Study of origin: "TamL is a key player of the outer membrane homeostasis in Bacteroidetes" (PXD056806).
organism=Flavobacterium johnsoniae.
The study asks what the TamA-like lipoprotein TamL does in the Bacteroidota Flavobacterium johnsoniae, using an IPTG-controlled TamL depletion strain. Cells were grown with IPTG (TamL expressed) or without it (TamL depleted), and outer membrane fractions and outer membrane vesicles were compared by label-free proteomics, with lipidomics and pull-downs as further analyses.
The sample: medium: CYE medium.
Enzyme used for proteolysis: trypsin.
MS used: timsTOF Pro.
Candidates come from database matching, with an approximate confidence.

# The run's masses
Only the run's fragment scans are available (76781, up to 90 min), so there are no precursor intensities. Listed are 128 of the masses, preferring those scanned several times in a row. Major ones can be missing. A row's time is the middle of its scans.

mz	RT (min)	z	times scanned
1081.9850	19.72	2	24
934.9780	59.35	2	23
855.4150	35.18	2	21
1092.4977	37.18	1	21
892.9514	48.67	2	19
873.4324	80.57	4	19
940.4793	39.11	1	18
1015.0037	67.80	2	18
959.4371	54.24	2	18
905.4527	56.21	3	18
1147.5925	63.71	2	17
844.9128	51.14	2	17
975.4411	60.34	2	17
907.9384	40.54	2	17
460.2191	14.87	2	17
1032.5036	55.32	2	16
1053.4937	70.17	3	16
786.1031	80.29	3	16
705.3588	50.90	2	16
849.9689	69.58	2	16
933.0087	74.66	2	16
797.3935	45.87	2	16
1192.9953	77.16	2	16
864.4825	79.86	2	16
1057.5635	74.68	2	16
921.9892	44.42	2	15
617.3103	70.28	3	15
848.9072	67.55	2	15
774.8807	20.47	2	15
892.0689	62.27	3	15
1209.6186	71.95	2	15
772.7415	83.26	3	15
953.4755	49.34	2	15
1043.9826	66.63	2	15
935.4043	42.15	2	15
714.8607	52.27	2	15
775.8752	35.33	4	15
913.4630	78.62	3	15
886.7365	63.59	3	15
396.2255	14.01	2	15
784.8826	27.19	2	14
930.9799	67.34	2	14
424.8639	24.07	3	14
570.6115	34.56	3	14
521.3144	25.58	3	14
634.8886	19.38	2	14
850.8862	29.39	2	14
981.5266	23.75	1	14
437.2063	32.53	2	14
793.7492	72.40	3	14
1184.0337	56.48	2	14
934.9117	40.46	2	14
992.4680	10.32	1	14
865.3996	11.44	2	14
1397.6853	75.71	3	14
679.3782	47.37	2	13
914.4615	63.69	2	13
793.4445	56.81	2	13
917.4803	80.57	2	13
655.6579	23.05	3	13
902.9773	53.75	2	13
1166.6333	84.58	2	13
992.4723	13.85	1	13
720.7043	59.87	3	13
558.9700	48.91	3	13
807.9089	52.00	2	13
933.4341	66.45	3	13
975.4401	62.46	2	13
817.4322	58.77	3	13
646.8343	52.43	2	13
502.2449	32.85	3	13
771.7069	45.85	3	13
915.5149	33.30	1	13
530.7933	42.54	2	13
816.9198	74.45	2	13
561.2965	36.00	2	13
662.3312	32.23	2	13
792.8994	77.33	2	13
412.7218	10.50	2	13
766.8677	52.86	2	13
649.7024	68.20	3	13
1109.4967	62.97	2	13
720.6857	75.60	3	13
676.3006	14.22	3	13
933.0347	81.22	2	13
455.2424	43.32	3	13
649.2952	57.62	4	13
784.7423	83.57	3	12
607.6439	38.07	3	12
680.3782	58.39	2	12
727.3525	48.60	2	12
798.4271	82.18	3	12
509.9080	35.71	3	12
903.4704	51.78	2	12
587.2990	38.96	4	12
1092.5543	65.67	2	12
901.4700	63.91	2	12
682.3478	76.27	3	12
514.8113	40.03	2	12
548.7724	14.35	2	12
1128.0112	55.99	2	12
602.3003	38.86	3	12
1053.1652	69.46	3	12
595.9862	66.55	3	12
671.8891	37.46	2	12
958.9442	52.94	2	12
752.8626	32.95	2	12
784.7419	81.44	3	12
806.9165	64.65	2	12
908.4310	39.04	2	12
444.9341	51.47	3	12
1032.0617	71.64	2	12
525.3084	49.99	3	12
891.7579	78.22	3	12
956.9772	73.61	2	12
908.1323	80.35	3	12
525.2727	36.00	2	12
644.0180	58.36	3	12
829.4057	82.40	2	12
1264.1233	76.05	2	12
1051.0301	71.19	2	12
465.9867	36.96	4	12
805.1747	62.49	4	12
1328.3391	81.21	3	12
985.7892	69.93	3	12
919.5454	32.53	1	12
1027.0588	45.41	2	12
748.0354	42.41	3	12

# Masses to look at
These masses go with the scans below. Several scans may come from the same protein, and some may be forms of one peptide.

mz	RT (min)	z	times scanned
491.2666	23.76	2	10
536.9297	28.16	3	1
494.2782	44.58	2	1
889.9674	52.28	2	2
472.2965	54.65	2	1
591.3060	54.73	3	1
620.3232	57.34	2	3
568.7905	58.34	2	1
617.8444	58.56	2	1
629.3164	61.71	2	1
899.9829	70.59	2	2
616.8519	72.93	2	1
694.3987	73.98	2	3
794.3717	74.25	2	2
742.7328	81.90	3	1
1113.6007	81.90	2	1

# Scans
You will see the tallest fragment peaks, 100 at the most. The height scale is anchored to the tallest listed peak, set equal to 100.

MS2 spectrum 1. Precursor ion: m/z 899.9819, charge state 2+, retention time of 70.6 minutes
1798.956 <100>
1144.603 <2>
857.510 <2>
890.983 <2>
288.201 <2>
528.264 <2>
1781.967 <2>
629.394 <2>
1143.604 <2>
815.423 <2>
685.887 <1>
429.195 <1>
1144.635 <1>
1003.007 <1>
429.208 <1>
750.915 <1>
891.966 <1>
Sequence: GIEEVKGNDIDILDLR
Reliability: 0.90
Protein: Ribosomal silencing factor RsfS (rsfS, A0A1J7BSF7)
What each peak is: 1798.956 p, 857.510 y7, 890.983 p-H2O++, 288.201 y2, 528.264 b5, 629.394 y5, 1143.604 y10, 685.887 y12++, 429.195 b4

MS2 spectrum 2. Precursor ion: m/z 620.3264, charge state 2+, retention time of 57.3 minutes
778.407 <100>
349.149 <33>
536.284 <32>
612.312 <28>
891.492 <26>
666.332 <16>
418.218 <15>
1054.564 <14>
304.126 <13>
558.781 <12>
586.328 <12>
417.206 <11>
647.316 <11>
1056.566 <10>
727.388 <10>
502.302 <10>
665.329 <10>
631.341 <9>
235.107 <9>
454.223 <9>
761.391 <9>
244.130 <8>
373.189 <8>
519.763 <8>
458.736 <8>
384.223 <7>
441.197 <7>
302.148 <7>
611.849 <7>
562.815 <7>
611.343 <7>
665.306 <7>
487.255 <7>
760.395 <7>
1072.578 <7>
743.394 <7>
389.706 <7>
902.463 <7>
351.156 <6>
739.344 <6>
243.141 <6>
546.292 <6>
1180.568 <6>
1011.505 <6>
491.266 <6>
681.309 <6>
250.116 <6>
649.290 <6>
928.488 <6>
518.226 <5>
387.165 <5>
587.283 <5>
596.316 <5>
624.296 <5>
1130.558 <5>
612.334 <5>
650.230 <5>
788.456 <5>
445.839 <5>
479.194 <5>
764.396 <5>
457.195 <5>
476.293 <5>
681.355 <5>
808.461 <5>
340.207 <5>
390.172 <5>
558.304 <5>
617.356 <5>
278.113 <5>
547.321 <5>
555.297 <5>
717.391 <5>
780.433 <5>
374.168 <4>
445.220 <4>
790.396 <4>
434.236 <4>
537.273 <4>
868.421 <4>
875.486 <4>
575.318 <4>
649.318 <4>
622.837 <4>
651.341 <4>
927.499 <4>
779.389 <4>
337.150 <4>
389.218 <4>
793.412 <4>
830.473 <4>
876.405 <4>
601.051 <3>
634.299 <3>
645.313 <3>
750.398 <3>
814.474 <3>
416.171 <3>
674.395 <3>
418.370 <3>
Sequence: ANYILEFQNK
Reliability: 0.99
Protein: Starch-binding associating with outer membrane (SAMN05444388_105178, A0A1M5NZ15)
What each peak is: 778.407 y6, 349.149 b3, 536.284 y4, 891.492 y7, 1054.564 y8, 647.316 y5-H2O, 665.329 y5, 761.391 y6-NH3, 244.130 y2-NH3, 760.395 y6-H2O, 389.706 y6++, 547.321 a5, 575.318 b5, 389.218 y3

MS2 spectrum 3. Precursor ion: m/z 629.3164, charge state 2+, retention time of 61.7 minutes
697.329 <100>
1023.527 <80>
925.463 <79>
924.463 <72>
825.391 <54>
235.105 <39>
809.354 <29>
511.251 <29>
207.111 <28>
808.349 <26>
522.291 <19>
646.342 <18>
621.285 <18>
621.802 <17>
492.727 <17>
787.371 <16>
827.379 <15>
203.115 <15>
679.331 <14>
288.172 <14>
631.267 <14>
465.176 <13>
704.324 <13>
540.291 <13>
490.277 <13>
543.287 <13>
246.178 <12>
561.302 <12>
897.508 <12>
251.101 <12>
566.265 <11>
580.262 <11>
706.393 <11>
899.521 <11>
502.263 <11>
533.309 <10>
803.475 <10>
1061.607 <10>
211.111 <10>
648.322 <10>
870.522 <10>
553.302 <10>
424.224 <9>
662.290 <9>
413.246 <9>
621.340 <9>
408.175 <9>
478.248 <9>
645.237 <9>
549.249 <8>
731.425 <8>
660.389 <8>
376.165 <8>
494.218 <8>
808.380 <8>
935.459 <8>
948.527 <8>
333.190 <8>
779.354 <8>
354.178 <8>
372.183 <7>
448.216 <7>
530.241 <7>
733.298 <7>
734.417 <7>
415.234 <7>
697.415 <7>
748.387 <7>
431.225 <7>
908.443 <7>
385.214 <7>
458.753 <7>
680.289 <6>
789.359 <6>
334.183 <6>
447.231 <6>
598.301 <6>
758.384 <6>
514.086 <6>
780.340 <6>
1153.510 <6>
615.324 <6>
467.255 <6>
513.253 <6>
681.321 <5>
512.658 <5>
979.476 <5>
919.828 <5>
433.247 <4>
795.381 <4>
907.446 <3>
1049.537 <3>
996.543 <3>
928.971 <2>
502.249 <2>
Sequence: SFVVQWSNYK
Reliability: 0.99
Protein: Secretion system C-terminal sorting domain-containing protein (Fjoh_2150, A5FHZ4)
What each peak is: 697.329 y5, 1023.527 y8, 925.463 y7 isotope, 924.463 y7, 825.391 y6, 235.105 b2, 511.251 y4, 207.111 a2, 808.349 y6-NH3, 679.331 y5-H2O, 543.287 b5-H2O, 561.302 b5, 533.309 a5, 424.224 y3, 494.218 y4-NH3, 415.234 b4-H2O, 334.183 b3, 433.247 b4, 907.446 y7-NH3

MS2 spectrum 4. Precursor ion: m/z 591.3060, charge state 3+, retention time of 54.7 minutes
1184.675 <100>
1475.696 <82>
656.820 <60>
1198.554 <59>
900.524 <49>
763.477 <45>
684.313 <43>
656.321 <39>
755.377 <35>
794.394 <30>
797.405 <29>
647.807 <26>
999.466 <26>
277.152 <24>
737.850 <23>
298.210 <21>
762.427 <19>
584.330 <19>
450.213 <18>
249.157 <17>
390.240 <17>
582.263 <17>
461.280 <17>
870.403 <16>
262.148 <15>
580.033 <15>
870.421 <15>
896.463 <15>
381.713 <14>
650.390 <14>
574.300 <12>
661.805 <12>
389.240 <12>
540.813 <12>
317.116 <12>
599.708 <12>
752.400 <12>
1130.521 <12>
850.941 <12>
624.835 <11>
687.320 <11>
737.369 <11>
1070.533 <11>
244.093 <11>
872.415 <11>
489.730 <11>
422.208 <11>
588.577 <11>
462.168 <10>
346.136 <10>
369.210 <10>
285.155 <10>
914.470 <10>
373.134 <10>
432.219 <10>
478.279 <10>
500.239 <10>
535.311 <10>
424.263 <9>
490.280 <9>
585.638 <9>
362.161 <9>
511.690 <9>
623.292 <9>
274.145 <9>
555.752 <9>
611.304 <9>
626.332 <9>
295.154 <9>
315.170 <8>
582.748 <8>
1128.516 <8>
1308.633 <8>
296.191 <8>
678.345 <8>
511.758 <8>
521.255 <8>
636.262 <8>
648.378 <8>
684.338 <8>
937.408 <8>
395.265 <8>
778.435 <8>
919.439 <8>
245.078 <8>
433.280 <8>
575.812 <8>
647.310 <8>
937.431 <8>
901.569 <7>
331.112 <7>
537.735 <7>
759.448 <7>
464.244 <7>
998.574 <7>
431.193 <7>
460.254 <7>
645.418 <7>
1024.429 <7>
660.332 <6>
Sequence: ALLYLAEQDENHISR
Reliability: 0.99
Protein: Transcriptional regulator, BadM/Rrf2 family (SAMN05444388_113105, A0A1M5UD17)
What each peak is: 656.820 y11++ isotope, 1198.554 y10, 656.321 y11++, 755.377 y6, 794.394 y13++, 647.807 y11-NH3++, 737.850 y12++, 298.210 b3, 390.240 internal-LLY, 461.280 b4, 870.403 y7, 262.148 y2, 850.941 y14++, 737.369 y6-H2O, 373.134 internal-EQD, 585.638 p-NH3+++, 555.752 y9-NH3++, 626.332 y5, 433.280 a4, 647.310 y11-H2O++

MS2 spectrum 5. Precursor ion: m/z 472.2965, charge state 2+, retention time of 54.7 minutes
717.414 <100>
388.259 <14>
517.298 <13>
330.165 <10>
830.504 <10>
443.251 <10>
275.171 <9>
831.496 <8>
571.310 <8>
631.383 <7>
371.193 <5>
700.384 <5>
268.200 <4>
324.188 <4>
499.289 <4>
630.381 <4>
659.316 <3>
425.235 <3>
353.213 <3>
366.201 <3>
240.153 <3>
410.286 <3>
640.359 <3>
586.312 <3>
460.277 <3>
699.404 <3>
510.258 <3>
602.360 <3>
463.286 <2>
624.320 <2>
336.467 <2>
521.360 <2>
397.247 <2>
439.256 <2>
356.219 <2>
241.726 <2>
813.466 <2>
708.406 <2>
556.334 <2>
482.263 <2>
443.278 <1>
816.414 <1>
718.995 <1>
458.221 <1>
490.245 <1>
Sequence: LISIELQK
Reliability: 0.99
Protein: ABC-2 family transporter protein (SAMN05444388_102509, A0A1M5JGA5)
What each peak is: 717.414 y6, 388.259 y3, 517.298 y4, 330.165 internal-SIE, 830.504 y7, 443.251 internal-ISIE, 275.171 y2, 371.193 internal-ELQ, 700.384 y6-NH3, 499.289 y4-H2O, 630.381 y5, 699.404 y6-H2O, 463.286 p-H2O++, 356.219 internal-IEL, 813.466 y7-NH3, 556.334 b5

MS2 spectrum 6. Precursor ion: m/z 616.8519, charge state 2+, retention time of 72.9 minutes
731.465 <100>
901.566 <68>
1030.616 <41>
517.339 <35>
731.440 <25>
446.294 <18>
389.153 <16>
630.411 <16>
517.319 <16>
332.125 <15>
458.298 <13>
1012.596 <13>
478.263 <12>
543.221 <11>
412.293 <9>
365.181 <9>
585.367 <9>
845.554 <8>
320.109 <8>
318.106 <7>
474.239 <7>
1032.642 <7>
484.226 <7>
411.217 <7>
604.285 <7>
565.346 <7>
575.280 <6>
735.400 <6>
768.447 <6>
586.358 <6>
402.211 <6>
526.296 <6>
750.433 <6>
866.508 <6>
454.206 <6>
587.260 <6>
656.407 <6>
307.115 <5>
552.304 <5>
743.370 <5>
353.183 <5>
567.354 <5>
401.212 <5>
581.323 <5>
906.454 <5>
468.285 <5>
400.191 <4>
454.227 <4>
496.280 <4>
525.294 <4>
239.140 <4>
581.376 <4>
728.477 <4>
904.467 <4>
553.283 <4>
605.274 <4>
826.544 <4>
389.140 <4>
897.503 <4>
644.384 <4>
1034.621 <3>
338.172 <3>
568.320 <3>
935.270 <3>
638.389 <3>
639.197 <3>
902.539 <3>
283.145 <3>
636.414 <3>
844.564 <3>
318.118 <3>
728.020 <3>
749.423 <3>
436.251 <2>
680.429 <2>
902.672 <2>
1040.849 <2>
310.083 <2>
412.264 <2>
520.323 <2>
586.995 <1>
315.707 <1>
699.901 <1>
Sequence: AMEGITIASLVK
Reliability: 0.99
Protein: Transcriptional regulator, BadM/Rrf2 family (SAMN05444388_113105, A0A1M5UD17)
What each peak is: 731.465 y7, 901.566 y9, 1030.616 y10, 517.339 y5, 446.294 y4, 389.153 b4, 630.411 y6, 332.125 b3, 1012.596 y10-H2O, 484.226 b5-H2O, 581.323 y11++, 826.544 y8-H2O, 844.564 y8, 315.707 y6++

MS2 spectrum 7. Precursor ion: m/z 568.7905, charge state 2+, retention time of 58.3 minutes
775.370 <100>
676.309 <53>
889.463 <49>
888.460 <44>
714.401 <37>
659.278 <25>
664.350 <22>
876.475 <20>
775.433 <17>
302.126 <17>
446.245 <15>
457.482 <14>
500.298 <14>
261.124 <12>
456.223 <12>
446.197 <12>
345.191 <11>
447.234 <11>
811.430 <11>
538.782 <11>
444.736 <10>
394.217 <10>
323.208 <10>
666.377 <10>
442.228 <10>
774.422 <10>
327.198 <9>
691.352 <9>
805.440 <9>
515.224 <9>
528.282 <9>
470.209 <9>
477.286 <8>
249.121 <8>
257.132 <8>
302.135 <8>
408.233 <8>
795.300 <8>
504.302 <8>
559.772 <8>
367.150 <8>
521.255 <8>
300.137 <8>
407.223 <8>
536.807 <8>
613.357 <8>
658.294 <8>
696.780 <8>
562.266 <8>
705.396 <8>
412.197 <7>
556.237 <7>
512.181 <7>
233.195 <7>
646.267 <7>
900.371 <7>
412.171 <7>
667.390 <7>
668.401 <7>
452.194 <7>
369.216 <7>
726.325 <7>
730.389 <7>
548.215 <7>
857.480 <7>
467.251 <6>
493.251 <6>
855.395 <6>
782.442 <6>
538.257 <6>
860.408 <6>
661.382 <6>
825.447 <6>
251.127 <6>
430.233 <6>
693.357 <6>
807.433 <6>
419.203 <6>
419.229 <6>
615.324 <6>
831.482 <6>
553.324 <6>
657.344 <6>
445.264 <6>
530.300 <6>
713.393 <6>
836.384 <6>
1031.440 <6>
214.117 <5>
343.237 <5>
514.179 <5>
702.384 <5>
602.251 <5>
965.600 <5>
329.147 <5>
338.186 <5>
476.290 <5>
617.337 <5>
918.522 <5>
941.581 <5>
Sequence: TFLVNDWNK
Reliability: 0.99
Protein: Secretion system C-terminal sorting domain-containing protein (Fjoh_2150, A5FHZ4)
What each peak is: 775.370 y6, 676.309 y5, 889.463 y7 isotope, 888.460 y7, 659.278 y5-NH3, 447.234 y3, 444.736 y7++, 442.228 internal-LVND, 515.224 internal-VNDW, 249.121 b2, 658.294 y5-H2O, 562.266 y4, 329.147 internal-VND

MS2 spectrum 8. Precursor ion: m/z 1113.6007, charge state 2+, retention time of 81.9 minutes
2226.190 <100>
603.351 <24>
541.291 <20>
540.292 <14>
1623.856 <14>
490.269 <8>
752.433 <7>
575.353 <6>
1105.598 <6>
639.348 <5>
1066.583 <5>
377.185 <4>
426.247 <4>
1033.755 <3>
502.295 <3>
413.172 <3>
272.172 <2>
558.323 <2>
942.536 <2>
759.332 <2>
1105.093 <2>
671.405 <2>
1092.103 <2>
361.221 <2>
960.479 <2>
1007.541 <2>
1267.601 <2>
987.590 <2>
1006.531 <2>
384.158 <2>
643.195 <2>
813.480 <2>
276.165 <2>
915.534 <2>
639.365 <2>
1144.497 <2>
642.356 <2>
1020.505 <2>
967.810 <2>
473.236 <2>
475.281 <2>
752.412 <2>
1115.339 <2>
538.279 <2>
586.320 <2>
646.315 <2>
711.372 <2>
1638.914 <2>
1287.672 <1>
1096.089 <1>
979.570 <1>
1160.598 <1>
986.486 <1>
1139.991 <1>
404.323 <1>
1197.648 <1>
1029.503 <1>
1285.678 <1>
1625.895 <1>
Sequence: ITQFLPLESMSNLIVNPGPR
Reliability: 0.99
Protein: ABC-2 family transporter protein (SAMN05444388_102509, A0A1M5JGA5)
What each peak is: 2226.190 p, 603.351 b5, 540.292 y5, 1623.856 y15, 490.269 b4, 752.433 y7, 575.353 a5, 1105.598 p-NH3++ isotope, 1066.583 y10, 377.185 internal-TQF, 426.247 y4, 272.172 y2, 942.536 b8, 1105.093 p-NH3++, 1006.531 y18++, 813.480 b7, 639.365 y6, 473.236 b4-NH3, 586.320 b5-NH3, 979.570 y9, 1160.598 b10, 1197.648 y11

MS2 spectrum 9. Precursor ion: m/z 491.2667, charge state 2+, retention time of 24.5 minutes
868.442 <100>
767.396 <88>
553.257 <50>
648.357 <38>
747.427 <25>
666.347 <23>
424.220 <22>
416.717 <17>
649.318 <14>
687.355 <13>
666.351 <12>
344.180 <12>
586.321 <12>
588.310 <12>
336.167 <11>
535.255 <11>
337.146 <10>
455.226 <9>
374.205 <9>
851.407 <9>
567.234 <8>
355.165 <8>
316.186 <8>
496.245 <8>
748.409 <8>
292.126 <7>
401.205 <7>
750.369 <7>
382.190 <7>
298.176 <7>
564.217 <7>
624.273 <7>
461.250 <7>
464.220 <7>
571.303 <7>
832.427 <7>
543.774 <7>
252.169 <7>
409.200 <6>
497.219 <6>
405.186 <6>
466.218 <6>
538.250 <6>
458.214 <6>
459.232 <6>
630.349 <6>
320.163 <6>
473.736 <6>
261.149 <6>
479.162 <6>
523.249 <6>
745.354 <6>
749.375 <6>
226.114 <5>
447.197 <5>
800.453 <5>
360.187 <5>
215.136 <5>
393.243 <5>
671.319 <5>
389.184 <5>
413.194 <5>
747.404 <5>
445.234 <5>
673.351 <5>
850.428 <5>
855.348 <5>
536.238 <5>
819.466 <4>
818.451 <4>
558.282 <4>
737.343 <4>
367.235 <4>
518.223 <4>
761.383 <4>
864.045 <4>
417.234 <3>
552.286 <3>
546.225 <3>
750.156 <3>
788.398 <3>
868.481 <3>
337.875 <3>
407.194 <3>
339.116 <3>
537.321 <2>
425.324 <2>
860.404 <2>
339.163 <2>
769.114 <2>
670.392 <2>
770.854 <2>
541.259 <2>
Sequence: ITTIENKY
Reliability: 0.99
Protein: Ribosomal silencing factor RsfS (rsfS, A0A1J7BSF7)
What each peak is: 868.442 y7, 767.396 y6, 553.257 y4, 666.347 y5, 424.220 y3, 649.318 y5-NH3, 344.180 internal-TIE, 535.255 y4-H2O, 851.407 y7-NH3, 316.186 b3, 750.369 y6-NH3, 298.176 b3-H2O, 800.453 b7, 850.428 y7-H2O, 536.238 y4-NH3, 407.194 y3-NH3

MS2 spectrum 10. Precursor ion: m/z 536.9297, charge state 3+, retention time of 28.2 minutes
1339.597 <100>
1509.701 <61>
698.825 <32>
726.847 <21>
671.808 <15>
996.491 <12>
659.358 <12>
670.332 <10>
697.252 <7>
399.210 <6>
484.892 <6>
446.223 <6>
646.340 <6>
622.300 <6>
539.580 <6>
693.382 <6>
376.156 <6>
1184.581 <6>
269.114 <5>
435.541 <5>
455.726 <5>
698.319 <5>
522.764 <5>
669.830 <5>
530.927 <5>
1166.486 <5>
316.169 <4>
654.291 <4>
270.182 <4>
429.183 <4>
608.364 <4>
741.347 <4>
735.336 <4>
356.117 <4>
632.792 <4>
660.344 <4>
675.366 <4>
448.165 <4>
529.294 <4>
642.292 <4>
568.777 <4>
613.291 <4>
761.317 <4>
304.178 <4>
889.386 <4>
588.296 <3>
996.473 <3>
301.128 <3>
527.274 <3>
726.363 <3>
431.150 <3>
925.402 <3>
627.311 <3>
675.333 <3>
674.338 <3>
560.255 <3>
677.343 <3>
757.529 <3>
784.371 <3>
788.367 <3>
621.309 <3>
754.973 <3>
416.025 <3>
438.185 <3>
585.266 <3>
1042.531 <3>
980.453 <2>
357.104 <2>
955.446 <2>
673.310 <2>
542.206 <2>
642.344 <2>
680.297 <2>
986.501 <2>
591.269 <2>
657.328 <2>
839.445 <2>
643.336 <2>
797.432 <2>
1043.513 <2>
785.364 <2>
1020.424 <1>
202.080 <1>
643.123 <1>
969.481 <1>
Sequence: VGLGGNDSTDFNTRR
Reliability: 0.90
Protein: Secretion system C-terminal sorting domain-containing protein (Fjoh_2150, A5FHZ4)
What each peak is: 1339.597 y12, 1509.701 y14, 726.847 y13++, 996.491 y8, 446.223 y7-H2O++, 693.382 y5, 530.927 p-H2O+++, 270.182 b3, 632.792 y11-H2O++, 675.366 y5-H2O, 529.294 y4-NH3, 613.291 b7

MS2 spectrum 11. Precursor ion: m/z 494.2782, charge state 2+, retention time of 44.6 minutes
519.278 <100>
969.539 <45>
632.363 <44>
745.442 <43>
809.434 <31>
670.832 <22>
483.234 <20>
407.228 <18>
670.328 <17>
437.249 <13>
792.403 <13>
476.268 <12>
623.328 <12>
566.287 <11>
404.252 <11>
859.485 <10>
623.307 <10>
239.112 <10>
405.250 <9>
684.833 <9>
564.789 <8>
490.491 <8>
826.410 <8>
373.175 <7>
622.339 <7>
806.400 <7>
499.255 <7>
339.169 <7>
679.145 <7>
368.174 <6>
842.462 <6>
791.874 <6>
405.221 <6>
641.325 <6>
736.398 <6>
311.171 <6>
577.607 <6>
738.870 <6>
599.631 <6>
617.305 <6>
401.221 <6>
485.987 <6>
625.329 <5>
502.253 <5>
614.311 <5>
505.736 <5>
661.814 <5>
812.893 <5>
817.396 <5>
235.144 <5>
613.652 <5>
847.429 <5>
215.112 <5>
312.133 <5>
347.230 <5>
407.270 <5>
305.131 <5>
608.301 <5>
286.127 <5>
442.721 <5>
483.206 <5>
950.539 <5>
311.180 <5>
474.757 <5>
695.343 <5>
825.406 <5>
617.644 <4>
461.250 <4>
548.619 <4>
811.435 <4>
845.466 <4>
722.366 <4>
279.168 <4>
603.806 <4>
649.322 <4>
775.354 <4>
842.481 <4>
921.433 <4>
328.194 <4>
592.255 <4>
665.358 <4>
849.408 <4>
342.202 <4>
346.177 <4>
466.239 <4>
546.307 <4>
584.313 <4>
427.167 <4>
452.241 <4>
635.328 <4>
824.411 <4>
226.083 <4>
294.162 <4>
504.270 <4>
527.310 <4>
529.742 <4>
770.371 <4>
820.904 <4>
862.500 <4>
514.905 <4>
Sequence: QNLIDGLSK
Reliability: 0.99
Protein: ABC-2 family transporter protein (SAMN05444388_102509, A0A1M5JGA5)
What each peak is: 519.278 y5, 632.363 y6, 745.442 y7, 566.287 b5-H2O, 404.252 y4, 859.485 y8, 373.175 internal-DGLS, 339.169 b3-NH3, 842.462 y8-NH3, 641.325 b6, 736.398 b7-H2O, 502.253 y5-NH3, 215.112 a2, 347.230 y3, 328.194 a3, 342.202 internal-LID, 824.411 b8-NH3, 226.083 b2-NH3

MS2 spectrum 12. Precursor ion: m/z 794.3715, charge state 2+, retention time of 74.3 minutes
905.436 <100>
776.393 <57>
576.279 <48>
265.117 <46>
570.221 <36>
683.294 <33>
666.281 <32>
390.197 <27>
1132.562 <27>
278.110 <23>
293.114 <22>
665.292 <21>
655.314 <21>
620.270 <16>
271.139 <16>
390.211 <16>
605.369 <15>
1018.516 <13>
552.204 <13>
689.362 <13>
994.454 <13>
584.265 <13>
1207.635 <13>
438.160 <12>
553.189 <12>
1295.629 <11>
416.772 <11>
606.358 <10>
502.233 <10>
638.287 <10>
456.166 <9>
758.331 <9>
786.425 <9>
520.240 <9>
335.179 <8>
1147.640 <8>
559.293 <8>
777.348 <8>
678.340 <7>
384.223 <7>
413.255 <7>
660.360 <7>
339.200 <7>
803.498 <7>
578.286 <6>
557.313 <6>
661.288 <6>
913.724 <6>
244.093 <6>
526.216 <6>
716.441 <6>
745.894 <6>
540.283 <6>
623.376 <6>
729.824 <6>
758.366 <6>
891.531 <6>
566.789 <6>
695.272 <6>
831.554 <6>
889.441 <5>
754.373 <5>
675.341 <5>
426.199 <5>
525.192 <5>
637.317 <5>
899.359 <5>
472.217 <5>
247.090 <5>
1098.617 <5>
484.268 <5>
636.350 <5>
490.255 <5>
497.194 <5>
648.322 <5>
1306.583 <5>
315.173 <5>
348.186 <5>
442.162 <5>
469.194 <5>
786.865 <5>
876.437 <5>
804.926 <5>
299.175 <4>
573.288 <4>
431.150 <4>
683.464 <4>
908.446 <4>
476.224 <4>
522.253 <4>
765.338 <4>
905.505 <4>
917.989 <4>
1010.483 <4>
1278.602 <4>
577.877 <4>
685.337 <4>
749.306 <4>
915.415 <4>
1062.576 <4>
Sequence: EYYNIESLWGDAK
Reliability: 0.99
Protein: Ribosomal silencing factor RsfS (rsfS, A0A1J7BSF7)
What each peak is: 905.436 y8, 776.393 y7, 576.279 y5, 265.117 a2, 570.221 b4, 666.281 b5-NH3, 390.197 y4, 1132.562 y10, 293.114 b2, 665.292 b5-H2O, 1018.516 y9, 552.204 b4-H2O, 689.362 y6, 994.454 b8-H2O, 553.189 b4-NH3, 1295.629 y11, 520.240 internal-YNIE, 244.093 internal-GDA, 566.789 y10++, 472.217 internal-LWGD, 648.322 y11++, 1278.602 y11-NH3

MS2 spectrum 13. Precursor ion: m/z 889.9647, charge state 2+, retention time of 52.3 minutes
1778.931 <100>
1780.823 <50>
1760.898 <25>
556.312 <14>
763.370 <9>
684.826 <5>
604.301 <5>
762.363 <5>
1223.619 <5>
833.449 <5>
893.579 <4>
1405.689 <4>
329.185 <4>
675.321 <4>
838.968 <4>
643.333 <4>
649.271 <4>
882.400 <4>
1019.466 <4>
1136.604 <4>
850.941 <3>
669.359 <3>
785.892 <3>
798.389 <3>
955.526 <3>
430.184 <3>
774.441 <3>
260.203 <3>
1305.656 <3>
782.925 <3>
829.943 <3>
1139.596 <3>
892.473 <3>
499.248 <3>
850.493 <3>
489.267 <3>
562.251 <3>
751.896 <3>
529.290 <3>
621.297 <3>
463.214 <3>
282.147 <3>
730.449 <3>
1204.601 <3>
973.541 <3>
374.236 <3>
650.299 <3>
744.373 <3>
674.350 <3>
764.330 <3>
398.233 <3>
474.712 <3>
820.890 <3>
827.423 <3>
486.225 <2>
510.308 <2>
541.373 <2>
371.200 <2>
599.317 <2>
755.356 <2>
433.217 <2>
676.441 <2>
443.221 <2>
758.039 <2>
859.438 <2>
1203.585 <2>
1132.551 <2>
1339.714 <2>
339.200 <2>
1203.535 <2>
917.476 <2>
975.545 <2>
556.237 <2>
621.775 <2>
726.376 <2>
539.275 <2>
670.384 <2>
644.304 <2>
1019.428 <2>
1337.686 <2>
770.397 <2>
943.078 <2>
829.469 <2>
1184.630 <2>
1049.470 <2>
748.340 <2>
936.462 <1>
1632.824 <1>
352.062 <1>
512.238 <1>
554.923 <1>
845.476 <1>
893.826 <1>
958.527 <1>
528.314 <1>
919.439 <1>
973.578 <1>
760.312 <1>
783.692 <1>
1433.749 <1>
Sequence: NTLNLSYQDKIDNIK
Reliability: 0.90
Protein: Secretion system C-terminal sorting domain-containing protein (Fjoh_2150, A5FHZ4)
What each peak is: 1778.931 p, 556.312 b5, 1223.619 y10, 1405.689 b12, 329.185 b3, 643.333 b6, 1136.604 y9, 955.526 y8-H2O, 489.267 y4, 730.449 y6, 973.541 y8, 374.236 y3, 443.221 b4, 539.275 b5-NH3, 1049.470 b9, 1632.824 b14, 845.476 y7, 528.314 a5, 1433.749 y12-NH3

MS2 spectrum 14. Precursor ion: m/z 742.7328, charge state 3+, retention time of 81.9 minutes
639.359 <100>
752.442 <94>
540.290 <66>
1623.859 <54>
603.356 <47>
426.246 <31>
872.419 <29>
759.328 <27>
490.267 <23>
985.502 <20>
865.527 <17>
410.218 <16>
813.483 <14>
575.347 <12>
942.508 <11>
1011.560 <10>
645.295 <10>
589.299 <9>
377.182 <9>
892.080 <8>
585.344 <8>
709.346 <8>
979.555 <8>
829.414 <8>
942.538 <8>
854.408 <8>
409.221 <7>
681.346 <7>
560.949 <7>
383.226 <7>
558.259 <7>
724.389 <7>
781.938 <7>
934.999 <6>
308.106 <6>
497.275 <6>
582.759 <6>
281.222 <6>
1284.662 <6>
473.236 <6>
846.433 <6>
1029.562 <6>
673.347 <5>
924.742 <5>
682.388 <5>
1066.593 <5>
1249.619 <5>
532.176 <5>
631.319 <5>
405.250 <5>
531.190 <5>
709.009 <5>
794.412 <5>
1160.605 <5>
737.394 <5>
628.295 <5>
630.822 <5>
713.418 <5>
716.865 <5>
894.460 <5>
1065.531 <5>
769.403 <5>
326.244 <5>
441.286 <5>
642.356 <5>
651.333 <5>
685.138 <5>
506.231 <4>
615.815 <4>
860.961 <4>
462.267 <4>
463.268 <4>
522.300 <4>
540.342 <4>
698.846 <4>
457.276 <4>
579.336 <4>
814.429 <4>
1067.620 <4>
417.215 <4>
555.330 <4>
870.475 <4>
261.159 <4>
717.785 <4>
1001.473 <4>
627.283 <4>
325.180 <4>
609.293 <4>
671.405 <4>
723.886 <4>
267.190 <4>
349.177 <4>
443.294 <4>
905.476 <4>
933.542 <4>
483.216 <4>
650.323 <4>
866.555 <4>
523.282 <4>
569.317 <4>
Same neutral mass as scan 8, in a different charge state and at about the same time. The peaks in common include that scan's b8, b10, y4, y5, y6, y7, y10 and y15.
Sequence: ITQFLPLESMSNLIVNPGPR
Reliability: 0.99
Protein: ABC-2 family transporter protein (SAMN05444388_102509, A0A1M5JGA5)
What each peak is: 639.359 y6, 752.442 y7, 540.290 y5, 1623.859 y15, 603.356 b5, 426.246 y4, 490.267 b4, 865.527 y8, 813.483 b7, 942.508 y17++, 1011.560 b9-H2O, 645.295 internal-PLESMS, 377.182 internal-TQF, 585.344 b5-H2O, 942.538 b8, 409.221 y4-NH3, 558.259 internal-PLESM, 1284.662 y12, 473.236 b4-NH3, 1029.562 b9, 682.388 b6-H2O, 1066.593 y10, 1160.605 b10, 326.244 internal-LIV, 698.846 y13-NH3++, 261.159 internal-FL

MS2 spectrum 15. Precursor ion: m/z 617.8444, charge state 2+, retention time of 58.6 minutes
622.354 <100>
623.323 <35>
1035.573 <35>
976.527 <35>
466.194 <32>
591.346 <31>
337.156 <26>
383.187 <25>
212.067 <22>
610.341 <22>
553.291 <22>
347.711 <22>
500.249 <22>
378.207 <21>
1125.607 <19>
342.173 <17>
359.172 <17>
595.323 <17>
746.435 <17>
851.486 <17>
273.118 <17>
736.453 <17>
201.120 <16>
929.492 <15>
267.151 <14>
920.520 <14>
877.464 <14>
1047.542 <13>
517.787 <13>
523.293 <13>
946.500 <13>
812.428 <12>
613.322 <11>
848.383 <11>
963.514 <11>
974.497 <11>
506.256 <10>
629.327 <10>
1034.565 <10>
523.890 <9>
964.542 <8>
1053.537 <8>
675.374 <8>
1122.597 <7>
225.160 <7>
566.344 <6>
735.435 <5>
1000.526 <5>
Sequence: ISANNIVQTFK
Reliability: 0.99
Protein: Secretion system C-terminal sorting domain-containing protein (Fjoh_2150, A5FHZ4)
What each peak is: 622.354 y5, 500.249 b5, 378.207 y3-NH3, 595.323 b6-H2O, 273.118 internal-SAN, 201.120 b2, 517.787 y9++, 523.293 y4, 946.500 y8-NH3, 613.322 b6, 963.514 y8, 506.256 y4-NH3, 1034.565 y9, 735.435 y6

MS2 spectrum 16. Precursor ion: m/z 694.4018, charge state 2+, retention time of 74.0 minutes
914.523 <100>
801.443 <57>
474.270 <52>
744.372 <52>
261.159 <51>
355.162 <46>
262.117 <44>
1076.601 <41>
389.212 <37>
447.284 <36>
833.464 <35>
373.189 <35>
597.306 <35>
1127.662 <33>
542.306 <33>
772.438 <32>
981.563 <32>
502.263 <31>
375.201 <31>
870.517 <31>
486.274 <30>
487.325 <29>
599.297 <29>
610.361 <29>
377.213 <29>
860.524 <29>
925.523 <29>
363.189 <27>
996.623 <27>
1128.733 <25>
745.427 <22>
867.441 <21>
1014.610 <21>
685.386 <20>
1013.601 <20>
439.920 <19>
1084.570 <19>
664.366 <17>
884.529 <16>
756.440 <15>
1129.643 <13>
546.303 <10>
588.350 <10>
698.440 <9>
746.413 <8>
Sequence: IFNVLGQEILNK
Reliability: 0.99
Protein: Secretion system C-terminal sorting domain-containing protein (Fjoh_2150, A5FHZ4)
What each peak is: 914.523 y8, 801.443 y7, 474.270 b4, 261.159 b2, 1127.662 b10, 772.438 b7, 375.201 b3, 487.325 y4, 1014.610 y9 isotope, 685.386 p-H2O++, 1013.601 y9

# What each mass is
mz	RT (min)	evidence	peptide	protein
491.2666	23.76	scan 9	ITTIENKY	rsfS
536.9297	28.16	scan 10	VGLGGNDSTDFNTRR	Secretion system C-terminal sorting domain-containing protein (A5FHZ4)
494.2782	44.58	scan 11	QNLIDGLSK	ABC-2 family transporter protein (A0A1M5JGA5)
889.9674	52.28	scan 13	NTLNLSYQDKIDNIK	Secretion system C-terminal sorting domain-containing protein (A5FHZ4)
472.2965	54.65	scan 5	LISIELQK	ABC-2 family transporter protein (A0A1M5JGA5)
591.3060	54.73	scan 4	ALLYLAEQDENHISR	Transcriptional regulator, BadM/Rrf2 family (A0A1M5UD17)
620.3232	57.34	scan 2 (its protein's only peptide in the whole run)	ANYILEFQNK	Starch-binding associating with outer membrane (A0A1M5NZ15) (rests on one peptide)
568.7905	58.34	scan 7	TFLVNDWNK	Secretion system C-terminal sorting domain-containing protein (A5FHZ4)
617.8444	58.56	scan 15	ISANNIVQTFK	Secretion system C-terminal sorting domain-containing protein (A5FHZ4)
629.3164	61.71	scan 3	SFVVQWSNYK	Secretion system C-terminal sorting domain-containing protein (A5FHZ4)
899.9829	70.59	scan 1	GIEEVKGNDIDILDLR	rsfS
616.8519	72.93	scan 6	AMEGITIASLVK	Transcriptional regulator, BadM/Rrf2 family (A0A1M5UD17)
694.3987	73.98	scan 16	IFNVLGQEILNK	Secretion system C-terminal sorting domain-containing protein (A5FHZ4)
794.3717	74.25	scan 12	EYYNIESLWGDAK	rsfS
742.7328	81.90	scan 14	ITQFLPLESMSNLIVNPGPR	ABC-2 family transporter protein (A0A1M5JGA5)
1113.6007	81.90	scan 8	ITQFLPLESMSNLIVNPGPR	ABC-2 family transporter protein (A0A1M5JGA5)

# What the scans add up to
- Scans 1, 9 and 12: 3 peptides of Ribosomal silencing factor RsfS (rsfS, A0A1J7BSF7). These scans cover residues 18-33 and 103-123 of its 123 residues.
- Scans 3, 7, 10, 13, 15 and 16: 6 peptides of Secretion system C-terminal sorting domain-containing protein (Fjoh_2150, A5FHZ4). These scans cover residues 167-176, 217-240, 293-319 and 342-352 of its 356 residues.
- Scans 4 and 6: 2 peptides of Transcriptional regulator, BadM/Rrf2 family (SAMN05444388_113105, A0A1M5UD17). These scans cover residues 12-26 and 125-136 of its 137 residues.
- Scans 5, 8, 11 and 14: 3 peptides of ABC-2 family transporter protein (SAMN05444388_102509, A0A1M5JGA5). These scans cover residues 4-11, 94-102 and 210-229 of its 278 residues.